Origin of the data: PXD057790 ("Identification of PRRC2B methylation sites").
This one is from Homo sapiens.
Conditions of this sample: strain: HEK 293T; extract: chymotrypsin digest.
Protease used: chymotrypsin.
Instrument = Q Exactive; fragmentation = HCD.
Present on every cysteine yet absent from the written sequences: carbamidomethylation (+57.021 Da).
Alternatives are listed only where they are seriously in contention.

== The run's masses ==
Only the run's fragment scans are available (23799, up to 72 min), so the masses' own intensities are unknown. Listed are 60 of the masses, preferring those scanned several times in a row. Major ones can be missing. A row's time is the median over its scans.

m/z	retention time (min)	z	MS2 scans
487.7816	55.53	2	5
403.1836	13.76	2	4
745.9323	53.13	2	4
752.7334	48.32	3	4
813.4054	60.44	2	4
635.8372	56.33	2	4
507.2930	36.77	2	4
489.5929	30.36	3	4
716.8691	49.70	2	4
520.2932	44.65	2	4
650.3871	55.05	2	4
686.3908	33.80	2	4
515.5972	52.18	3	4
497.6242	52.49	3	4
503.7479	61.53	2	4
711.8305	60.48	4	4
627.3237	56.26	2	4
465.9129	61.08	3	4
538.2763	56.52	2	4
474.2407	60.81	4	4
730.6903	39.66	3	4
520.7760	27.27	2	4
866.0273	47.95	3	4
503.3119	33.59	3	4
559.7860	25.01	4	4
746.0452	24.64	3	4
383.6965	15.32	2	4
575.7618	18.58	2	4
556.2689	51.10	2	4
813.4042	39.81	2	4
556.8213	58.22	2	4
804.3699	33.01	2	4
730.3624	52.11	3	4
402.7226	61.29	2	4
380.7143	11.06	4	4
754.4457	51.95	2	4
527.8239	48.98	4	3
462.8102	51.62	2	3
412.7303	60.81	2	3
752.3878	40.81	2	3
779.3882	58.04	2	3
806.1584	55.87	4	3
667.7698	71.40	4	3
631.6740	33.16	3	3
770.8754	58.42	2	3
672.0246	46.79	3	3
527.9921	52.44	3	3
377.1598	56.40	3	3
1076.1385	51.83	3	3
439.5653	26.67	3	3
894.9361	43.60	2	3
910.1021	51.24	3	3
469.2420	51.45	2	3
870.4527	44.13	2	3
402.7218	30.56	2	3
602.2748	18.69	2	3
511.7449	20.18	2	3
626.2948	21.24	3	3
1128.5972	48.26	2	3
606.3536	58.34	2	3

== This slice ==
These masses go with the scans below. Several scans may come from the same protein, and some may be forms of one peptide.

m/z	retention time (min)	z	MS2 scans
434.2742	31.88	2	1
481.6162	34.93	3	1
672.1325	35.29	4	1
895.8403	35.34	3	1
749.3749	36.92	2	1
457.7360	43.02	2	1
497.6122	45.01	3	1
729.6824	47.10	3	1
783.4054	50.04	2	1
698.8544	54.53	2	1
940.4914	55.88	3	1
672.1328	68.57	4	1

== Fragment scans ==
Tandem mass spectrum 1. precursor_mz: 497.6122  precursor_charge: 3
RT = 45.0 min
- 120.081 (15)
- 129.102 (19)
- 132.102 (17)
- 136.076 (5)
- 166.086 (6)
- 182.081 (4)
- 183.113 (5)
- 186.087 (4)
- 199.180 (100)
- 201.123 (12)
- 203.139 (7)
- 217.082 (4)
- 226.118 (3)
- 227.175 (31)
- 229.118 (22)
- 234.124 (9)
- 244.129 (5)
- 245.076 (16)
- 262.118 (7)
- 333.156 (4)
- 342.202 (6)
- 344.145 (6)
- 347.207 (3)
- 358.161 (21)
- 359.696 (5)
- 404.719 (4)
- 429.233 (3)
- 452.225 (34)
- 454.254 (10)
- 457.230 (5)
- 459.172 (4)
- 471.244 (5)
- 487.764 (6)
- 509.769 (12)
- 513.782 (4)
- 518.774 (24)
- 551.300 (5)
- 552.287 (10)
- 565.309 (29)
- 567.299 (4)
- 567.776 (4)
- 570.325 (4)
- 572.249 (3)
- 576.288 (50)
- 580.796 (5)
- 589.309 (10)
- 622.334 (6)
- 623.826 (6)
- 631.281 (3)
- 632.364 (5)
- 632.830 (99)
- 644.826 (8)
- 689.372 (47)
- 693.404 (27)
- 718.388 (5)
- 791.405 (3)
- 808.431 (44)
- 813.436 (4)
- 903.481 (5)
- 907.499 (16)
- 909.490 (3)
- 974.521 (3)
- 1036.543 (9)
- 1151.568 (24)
Interpretation: ILIDEVDKIGRGY - 99%
Annotated peaks:
ion	m/z
a2	199.18
y11(2+)	632.83
y10(2+)	576.29
y12(2+)	689.37
y7	808.43
y4	452.23
b2	227.18
y5	565.31
y6	693.40
y9(2+)	518.77
y10	1151.57
internal ID	229.12
internal IDE	358.16
internal DE	245.08
y8	907.50
y9-H2O(2+)	509.77
internal ID-CO	201.12
y8(2+)	454.25
y9	1036.54
internal DEV	344.15
internal LID	342.20
y11-H2O(2+)	623.83
internal IDEV	457.23
imm(Y)	136.08
internal DK	244.13
internal LIDE	471.24
y7(2+)	404.72
internal DE-CO	217.08
y10-NH3(2+)	567.78
internal DEVD	459.17
y1	182.08
y7-NH3	791.41
y6(2+)	347.21
b8-NH3	909.49

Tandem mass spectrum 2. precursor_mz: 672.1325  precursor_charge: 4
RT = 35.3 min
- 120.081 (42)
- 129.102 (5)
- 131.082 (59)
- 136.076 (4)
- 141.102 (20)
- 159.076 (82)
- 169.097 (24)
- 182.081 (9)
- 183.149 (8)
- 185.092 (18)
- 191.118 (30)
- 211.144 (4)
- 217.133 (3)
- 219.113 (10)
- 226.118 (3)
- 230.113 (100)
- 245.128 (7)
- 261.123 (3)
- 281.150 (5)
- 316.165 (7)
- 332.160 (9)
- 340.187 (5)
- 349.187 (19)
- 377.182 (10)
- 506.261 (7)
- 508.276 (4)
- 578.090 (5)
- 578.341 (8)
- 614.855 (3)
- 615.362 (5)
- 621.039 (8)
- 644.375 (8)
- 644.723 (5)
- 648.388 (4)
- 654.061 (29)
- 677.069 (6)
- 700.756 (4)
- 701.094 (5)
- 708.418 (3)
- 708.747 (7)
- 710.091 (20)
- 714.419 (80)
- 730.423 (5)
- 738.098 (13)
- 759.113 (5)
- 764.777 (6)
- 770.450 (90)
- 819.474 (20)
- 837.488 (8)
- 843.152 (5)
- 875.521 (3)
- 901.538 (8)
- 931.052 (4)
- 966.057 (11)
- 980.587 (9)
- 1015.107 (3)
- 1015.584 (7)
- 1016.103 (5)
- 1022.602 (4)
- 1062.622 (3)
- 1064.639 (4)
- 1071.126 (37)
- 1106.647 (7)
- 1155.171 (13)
Interpretation: SAAFPAPIEKTISKTKGRPKAPQVY - 99%
Annotated peaks:
ion	m/z
b3	230.11
y21(3+)	770.45
b2	159.08
y19(3+)	714.42
a2	131.08
imm(F)	120.08
y19(2+)	1071.13
internal AF-CO	191.12
internal PA	169.10
internal PA-CO	141.10
y22(3+)	819.47
a4	349.19
y20(3+)	738.10
y21(2+)	1155.17
y17(2+)	966.06
b4	377.18
internal AF	219.11
y1	182.08
y15(2+)	837.49
y17(3+)	644.38
internal PI-CO	183.15
y16(2+)	901.54
internal AFP	316.17
y4	506.26
y20(2+)	1106.65
internal FP	245.13
y2	281.15
y23(3+)	843.15
internal PIE	340.19
y13(2+)	730.42
imm(Y)	136.08
internal PI	211.14
internal PAPIE	508.28
y18(2+)	1022.60
internal PQ	226.12
y22(4+)	614.86
internal FP-CO	217.13
y19-NH3(2+)	1062.62

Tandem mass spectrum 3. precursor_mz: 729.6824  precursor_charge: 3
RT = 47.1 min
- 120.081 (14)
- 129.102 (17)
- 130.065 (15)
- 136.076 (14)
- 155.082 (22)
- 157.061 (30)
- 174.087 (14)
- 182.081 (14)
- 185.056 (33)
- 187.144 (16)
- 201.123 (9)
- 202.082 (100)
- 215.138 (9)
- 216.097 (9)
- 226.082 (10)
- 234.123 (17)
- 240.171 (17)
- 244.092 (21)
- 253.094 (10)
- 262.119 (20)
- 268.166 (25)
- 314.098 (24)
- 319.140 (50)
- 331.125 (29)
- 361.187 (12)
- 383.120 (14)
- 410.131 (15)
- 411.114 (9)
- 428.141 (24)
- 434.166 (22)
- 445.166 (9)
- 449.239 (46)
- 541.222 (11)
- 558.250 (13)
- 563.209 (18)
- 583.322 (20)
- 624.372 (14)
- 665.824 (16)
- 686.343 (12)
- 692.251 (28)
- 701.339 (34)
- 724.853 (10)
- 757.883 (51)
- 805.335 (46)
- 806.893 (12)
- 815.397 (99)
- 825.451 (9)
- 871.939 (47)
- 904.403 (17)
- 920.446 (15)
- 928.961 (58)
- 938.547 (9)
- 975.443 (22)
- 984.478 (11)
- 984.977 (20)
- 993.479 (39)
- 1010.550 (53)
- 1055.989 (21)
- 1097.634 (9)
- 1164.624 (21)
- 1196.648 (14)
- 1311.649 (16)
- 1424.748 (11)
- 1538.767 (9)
Interpretation: SNENLDLARAQAVLEEDHY - 99%
Annotated peaks:
ion	m/z
b2	202.08
y14(2+)	815.40
y16(2+)	928.96
y13(2+)	757.88
y2	319.14
y15(2+)	871.94
y6	805.34
y17(2+)	993.48
y12(2+)	701.34
b2-NH3	185.06
b3	331.13
y5	692.25
b4-NH3	428.14
b3-NH3	314.10
y3	434.17
y8	975.44
internal NE	244.09
y17-H2O(2+) iso1	984.98
y4	563.21
y7	904.40
y11(2+)	665.82
y16-NH3(2+)	920.45
a2	174.09
imm(Y)	136.08
y1	182.08
b5	558.25
y17-H2O(2+)	984.48
b5-NH3	541.22
internal DH	253.09
internal NE-H2O	226.08
b4	445.17
internal NE-CO	216.10

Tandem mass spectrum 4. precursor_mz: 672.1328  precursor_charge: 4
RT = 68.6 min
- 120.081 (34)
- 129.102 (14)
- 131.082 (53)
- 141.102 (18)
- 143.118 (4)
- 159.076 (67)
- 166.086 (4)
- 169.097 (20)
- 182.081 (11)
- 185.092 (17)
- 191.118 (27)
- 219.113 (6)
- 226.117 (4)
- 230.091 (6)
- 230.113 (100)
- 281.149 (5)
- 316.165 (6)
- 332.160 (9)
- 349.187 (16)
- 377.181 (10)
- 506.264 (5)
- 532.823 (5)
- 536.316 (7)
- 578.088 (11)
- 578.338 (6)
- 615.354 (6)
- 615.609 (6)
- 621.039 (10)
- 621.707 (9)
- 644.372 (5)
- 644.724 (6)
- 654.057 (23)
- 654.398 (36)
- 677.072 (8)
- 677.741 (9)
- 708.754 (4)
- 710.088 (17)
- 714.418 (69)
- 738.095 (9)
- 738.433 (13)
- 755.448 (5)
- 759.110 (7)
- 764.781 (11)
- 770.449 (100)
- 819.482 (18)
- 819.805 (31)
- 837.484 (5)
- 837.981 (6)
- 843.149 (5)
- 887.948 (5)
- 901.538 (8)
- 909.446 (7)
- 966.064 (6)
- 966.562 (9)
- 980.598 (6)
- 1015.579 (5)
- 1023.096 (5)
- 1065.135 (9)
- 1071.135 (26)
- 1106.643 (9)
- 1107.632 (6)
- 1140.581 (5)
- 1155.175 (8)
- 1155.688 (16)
The same precursor as scan 2, but 33 min later. Recurring here: that scan's y19(2+), y19(3+), y20(2+), y20(3+), y21(2+), y21(3+), y22(3+) and y23(3+).
Interpretation: SAAFPAPIEKTISKTKGRPKAPQVY - 99%
Annotated peaks:
ion	m/z
y21(3+)	770.45
b3	230.11
y19(3+)	714.42
b2	159.08
a2	131.08
imm(F)	120.08
internal AF-CO	191.12
y19(2+)	1071.14
internal PA	169.10
internal PA-CO	141.10
y22(3+)	819.48
a4	349.19
y20(3+) iso1	738.43
y1	182.08
b4	377.18
y20(2+)	1106.64
y17(2+) iso1	966.56
y20(3+)	738.10
y16(2+)	901.54
y21(2+)	1155.18
y17(2+)	966.06
internal AF	219.11
y15(2+) iso1	837.98
internal AFP	316.17
y9	1015.58
y17(3+)	644.37
y23(3+)	843.15
y4	506.26
y15(2+)	837.48
y2	281.15
internal PQ	226.12

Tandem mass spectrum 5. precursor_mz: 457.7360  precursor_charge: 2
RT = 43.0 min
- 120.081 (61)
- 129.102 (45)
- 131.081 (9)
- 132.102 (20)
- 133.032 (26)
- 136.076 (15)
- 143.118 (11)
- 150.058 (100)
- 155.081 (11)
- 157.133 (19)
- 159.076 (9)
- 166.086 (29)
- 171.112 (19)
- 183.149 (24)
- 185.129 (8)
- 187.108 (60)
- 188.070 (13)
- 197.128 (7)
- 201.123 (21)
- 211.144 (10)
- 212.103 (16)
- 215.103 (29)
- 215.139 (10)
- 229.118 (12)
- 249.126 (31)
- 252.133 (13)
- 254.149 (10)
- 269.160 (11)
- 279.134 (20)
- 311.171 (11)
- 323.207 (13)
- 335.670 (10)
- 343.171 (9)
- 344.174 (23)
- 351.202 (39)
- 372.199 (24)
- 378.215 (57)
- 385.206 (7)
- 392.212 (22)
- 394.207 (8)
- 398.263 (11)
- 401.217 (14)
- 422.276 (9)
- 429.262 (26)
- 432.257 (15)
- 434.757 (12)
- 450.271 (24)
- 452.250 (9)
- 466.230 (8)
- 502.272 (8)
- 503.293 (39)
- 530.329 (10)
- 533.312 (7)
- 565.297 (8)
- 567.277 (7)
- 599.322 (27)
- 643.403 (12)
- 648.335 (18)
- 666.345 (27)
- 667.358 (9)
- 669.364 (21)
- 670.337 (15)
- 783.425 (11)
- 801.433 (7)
Interpretation: DVTPPGVVM - 99%
Annotated peaks:
ion	m/z
y1	150.06
a2	187.11
internal PPGV	351.20
y2	249.13
b2	215.10
b7	666.35
y6	599.32
internal PPGVV	450.27
b7-H2O	648.34
internal PPG	252.13
internal PGV	254.15
y5	502.27
b6	567.28

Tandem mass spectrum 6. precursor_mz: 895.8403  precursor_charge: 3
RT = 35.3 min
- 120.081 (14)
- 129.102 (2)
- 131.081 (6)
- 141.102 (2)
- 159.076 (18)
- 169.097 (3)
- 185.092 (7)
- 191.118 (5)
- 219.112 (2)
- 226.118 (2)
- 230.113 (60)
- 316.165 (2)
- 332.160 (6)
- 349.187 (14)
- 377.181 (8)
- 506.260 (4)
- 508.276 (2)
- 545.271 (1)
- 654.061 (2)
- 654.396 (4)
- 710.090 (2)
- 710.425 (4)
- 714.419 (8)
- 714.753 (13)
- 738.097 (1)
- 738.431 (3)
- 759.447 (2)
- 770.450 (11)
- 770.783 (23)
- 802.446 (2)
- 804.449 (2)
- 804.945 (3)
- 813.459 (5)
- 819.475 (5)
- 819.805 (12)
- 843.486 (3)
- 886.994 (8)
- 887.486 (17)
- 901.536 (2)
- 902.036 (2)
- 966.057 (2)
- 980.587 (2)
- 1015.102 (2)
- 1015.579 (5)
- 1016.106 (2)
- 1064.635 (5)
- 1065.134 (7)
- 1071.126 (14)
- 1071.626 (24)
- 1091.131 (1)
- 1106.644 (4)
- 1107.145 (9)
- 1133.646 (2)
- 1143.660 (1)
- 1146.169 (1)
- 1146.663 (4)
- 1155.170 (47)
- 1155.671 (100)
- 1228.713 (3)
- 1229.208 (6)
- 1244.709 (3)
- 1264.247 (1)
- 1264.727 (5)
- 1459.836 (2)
Same neutral mass as scan 2, at another charge and at about the same time. Recurring here: scan 2's b4, y4, y16(2+), y17(2+), y19(2+), y20(2+), y21(2+) and y22(3+).
Interpretation: SAAFPAPIEKTISKTKGRPKAPQVY - 99%
Annotated peaks:
ion	m/z
y21(2+) iso1	1155.67
b3	230.11
y21(2+)	1155.17
y19(2+) iso1	1071.63
b2	159.08
y19(2+)	1071.13
imm(F)	120.08
a4	349.19
y22(3+) iso1	819.81
y20(2+) iso1	1107.15
b4	377.18
y22(2+) iso1	1229.21
a2	131.08
y22(3+)	819.48
y4	506.26
y20(2+)	1106.64
y21-NH3(2+)	1146.66
y11	1244.71
y22(2+)	1228.71
y16(2+) iso1	902.04
y13	1459.84
y7	802.45
internal AFP	316.17
y17(2+)	966.06
y16(2+)	901.54
internal PAPIE	508.28
b6	545.27
y21-H2O(2+)	1146.17
y10	1143.66

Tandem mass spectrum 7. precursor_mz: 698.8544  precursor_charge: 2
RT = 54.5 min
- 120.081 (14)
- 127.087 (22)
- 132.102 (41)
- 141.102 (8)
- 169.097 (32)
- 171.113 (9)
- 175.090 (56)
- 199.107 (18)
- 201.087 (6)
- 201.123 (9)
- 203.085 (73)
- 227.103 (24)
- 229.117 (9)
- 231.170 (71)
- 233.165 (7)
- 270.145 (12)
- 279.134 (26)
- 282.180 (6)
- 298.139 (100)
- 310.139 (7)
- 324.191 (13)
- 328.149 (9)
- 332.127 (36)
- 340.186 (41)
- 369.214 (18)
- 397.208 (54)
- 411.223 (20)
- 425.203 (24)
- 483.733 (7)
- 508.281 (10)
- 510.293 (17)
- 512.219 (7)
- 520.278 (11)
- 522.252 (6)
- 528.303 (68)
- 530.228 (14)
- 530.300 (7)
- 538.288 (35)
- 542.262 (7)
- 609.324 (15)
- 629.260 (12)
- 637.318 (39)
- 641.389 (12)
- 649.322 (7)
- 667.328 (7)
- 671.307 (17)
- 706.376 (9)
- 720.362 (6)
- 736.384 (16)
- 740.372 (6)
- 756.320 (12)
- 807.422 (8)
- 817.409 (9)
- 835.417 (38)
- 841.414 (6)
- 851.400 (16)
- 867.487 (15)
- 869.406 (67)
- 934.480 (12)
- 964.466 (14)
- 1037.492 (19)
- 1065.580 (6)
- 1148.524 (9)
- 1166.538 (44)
Interpretation: AMEPTPELPAEVL - 99%
Annotated peaks:
ion	m/z
internal PAE	298.14
b2	203.09
y2	231.17
y5	528.30
b8	869.41
a2	175.09
internal PAEV	397.21
b11	1166.54
y1	132.10
internal PEL	340.19
internal PELPAE	637.32
b3	332.13
internal PTPEL	538.29
internal PA	169.10
internal EPTP	425.20
internal EP	227.10
internal ELPA	411.22
b10	1037.49
internal PT	199.11
y5-H2O	510.29
b8-H2O	851.40
y8	867.49
b5	530.23
y6	641.39
b7	756.32
b11-H2O	1148.52
internal EV	229.12
internal EPT	328.15
internal PT-CO	171.11
internal EV-CO	201.12
internal PA-CO	141.10
internal EPT-H2O	310.14
b5-H2O	512.22
internal AE	201.09
a8	841.41
y10	1065.58
internal LPA	282.18

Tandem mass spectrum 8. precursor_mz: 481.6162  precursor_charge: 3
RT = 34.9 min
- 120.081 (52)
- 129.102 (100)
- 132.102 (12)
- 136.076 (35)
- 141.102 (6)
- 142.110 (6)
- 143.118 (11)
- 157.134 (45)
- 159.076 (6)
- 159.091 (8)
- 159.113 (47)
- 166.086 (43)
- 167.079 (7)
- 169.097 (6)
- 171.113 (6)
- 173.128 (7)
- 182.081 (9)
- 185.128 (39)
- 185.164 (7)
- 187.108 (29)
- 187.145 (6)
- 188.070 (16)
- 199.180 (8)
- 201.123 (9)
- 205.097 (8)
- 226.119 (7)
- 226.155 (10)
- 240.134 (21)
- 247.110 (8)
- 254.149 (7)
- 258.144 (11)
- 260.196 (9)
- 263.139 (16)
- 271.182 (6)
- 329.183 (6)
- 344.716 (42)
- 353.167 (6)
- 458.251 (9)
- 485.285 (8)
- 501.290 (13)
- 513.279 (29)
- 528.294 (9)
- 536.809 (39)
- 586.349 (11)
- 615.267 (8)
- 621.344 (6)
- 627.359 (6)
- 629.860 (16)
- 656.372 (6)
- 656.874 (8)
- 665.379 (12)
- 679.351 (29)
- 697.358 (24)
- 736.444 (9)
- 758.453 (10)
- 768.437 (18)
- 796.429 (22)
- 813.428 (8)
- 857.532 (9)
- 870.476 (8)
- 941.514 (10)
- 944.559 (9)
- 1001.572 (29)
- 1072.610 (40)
Interpretation: IASVAGSVERVNKL - 99%
Annotated peaks:
ion	m/z
a2	157.13
y10	1072.61
y10(2+)	536.81
b2	185.13
y9	1001.57
b9-H2O	796.43
internal ASV-H2O	240.13
y12(2+)	629.86
y9(2+)	501.29
y13(2+)	665.38
y1	132.10
internal ASV	258.14
y11(2+)	586.35
y6	758.45
y10-NH3(2+)	528.29
y8	944.56
y2	260.20
b13(2+) iso1	656.87
b3-H2O	254.15
y12-NH3(2+)	621.34
b13(2+)	656.37
internal ASVA	329.18

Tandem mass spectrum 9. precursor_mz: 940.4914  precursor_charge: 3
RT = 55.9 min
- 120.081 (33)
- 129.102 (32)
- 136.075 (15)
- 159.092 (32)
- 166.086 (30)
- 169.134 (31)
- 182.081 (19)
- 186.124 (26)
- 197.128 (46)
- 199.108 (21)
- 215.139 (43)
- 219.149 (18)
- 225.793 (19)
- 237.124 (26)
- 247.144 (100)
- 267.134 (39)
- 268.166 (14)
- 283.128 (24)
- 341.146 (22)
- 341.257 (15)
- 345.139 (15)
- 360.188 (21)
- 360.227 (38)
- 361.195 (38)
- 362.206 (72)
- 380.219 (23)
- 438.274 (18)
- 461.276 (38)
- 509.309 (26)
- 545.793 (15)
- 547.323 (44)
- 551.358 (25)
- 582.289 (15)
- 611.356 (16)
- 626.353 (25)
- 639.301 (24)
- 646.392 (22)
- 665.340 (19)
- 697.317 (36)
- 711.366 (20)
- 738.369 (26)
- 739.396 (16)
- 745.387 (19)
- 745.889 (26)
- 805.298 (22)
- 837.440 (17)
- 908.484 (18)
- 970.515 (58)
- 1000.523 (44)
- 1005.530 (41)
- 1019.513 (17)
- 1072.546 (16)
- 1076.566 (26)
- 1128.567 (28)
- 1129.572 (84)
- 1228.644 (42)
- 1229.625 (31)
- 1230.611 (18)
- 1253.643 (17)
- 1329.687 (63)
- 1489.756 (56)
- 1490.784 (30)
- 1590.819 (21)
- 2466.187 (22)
Interpretation: KIVSGEAESVEVTPENLQDFVGKPVF selected as M+1 - 90%
Annotated peaks:
ion	m/z
y2-H2O	247.14
b11	1129.57
y3	362.21
b13	1329.69
y13	1489.76
y5	547.32
b10	1000.52
b12	1228.64
internal PENLQD	697.32
imm(F)	120.08
y1	166.09
y13(2+) iso1	745.89
internal PEN	341.15
y6	646.39
y14	1590.82
y13(2+)	745.39
b13(2+)	665.34
y23-H2O(2+)	1230.61
y8	908.48
y9-NH3	1019.51
internal PENLQ	582.29
internal SGEA	345.14
b3	341.26

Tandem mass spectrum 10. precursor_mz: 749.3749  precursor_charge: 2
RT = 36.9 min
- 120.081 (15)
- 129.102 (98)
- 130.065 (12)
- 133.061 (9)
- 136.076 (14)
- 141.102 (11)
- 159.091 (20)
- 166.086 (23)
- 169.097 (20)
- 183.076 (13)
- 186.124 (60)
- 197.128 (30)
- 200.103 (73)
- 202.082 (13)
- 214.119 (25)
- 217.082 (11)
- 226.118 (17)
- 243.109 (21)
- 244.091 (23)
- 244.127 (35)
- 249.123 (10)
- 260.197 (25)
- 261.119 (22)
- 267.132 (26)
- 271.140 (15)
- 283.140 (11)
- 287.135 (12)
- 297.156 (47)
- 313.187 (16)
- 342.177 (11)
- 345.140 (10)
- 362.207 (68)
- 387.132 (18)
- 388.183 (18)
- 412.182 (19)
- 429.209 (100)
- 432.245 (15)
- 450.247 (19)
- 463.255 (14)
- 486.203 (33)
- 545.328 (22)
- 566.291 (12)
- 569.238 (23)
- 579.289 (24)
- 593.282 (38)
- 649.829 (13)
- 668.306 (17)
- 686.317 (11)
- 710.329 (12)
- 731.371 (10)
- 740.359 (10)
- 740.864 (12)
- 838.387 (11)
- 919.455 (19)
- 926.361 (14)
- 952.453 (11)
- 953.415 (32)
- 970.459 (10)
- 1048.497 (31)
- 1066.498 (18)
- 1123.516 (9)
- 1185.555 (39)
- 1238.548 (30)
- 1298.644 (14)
Interpretation: AQIHEMQDLGDKL - 99%
Annotated peaks:
ion	m/z
b2	200.10
y10	1185.56
y10(2+)	593.28
b8	953.42
y9	1048.50
b11	1238.55
y2	260.20
b5	579.29
y5	545.33
y8	919.46
b4	450.25
b9	1066.50
b3	313.19
y4	432.25
y11	1298.64
y11(2+)	649.83
b2-NH3	183.08
b6	710.33
precursor-NH3(2+)	740.86
b7	838.39
b10	1123.52

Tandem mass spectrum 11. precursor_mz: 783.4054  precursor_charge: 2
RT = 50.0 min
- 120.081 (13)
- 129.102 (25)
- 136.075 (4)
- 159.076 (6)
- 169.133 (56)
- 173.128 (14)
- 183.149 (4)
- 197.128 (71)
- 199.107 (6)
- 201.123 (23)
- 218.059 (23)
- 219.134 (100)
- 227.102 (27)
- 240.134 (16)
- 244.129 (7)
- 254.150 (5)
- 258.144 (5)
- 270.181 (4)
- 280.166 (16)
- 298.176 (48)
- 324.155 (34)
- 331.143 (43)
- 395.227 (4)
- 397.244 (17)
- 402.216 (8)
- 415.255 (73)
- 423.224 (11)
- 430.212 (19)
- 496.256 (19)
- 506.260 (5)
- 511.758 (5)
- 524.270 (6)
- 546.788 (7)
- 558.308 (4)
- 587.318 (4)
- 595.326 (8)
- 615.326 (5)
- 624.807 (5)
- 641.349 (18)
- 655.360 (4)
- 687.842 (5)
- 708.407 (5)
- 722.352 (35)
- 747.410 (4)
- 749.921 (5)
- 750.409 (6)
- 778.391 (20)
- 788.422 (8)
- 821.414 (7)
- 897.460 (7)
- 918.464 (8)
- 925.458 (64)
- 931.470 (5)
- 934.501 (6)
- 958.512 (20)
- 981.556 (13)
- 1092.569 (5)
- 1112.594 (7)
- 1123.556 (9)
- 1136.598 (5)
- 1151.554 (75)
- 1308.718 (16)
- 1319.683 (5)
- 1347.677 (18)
Interpretation: GCLVKGYFPEPVTV - 99%
Annotated peaks:
ion	m/z
y2	219.13
b10	1151.55
y4	415.26
internal PV	197.13
b8	925.46
internal PV-CO	169.13
internal PVT	298.18
b3	331.14
internal PEP	324.16
internal PE	227.10
b2	218.06
y2-H2O	201.12
b7	778.39
internal KGYF	496.26
b4	430.21
y6	641.35
b12	1347.68
y4-H2O	397.24
internal PVT-H2O	280.17
imm(F)	120.08
internal PEPV	423.22
a10	1123.56
a4	402.22
y7	788.42
a8	897.46
internal PE-CO	199.11
internal PEPVT	524.27
y10	1136.60
b6	615.33
b9(2+)	511.76
b11(2+)	624.81
a12	1319.68
b5	558.31
imm(Y)	136.08

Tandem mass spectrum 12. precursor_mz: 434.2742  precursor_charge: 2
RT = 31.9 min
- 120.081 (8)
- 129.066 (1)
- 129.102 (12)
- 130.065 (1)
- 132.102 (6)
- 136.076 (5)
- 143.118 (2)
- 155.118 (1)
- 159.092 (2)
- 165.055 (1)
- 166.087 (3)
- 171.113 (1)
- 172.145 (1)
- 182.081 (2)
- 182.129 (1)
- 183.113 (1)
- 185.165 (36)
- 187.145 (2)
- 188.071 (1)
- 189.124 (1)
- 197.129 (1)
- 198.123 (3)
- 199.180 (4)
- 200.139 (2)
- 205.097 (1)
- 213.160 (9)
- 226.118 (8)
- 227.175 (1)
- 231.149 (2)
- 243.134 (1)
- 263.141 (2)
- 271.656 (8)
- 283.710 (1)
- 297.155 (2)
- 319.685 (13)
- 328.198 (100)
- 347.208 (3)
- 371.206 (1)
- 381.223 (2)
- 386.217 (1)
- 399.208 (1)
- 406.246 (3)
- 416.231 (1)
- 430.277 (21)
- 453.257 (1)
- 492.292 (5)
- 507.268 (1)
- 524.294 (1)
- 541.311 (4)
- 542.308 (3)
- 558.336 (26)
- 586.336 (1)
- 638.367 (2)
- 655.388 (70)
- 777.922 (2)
Interpretation: LVPQARAL - 99%
Annotated peaks:
ion	m/z
y6(2+)	328.20
y6	655.39
a2	185.17
y5	558.34
y4	430.28
y6-NH3(2+)	319.69
b2	213.16
internal PQ	226.12
y1	132.10
y5-NH3	541.31
internal PQ-CO	198.12
y6-NH3	638.37
internal PQA	297.16
internal PQAR	453.26
internal VP	197.13
internal PQARA	524.29

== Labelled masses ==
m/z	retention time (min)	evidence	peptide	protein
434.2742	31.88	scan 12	LVPQARAL	LONP1
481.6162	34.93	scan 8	IASVAGSVERVNKL	EXOSC2
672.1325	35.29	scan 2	SAAFPAPIEKTISKTKGRPKAPQVY	-
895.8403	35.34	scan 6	SAAFPAPIEKTISKTKGRPKAPQVY	-
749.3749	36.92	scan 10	AQIHEMQDLGDKL	LONP1
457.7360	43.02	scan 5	DVTPPGVVM	LONP1
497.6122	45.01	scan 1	ILIDEVDKIGRGY	LONP1
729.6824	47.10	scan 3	SNENLDLARAQAVLEEDHY	LONP1
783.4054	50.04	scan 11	GCLVKGYFPEPVTV	-
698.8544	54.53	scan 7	AMEPTPELPAEVL	LONP1
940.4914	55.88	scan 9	KIVSGEAESVEVTPENLQDFVGKPVF selected as M+1	LONP1
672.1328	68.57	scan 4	SAAFPAPIEKTISKTKGRPKAPQVY	-

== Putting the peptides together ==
- Scans 1, 3, 5, 7, 9, 10 and 12: 7 peptides of Lon protease homolog, mitochondrial (LONP1, P36776). These scans cover residues 192-204, 259-271, 474-492, 587-599, 674-681, 726-751 and 758-766 of its 959 residues.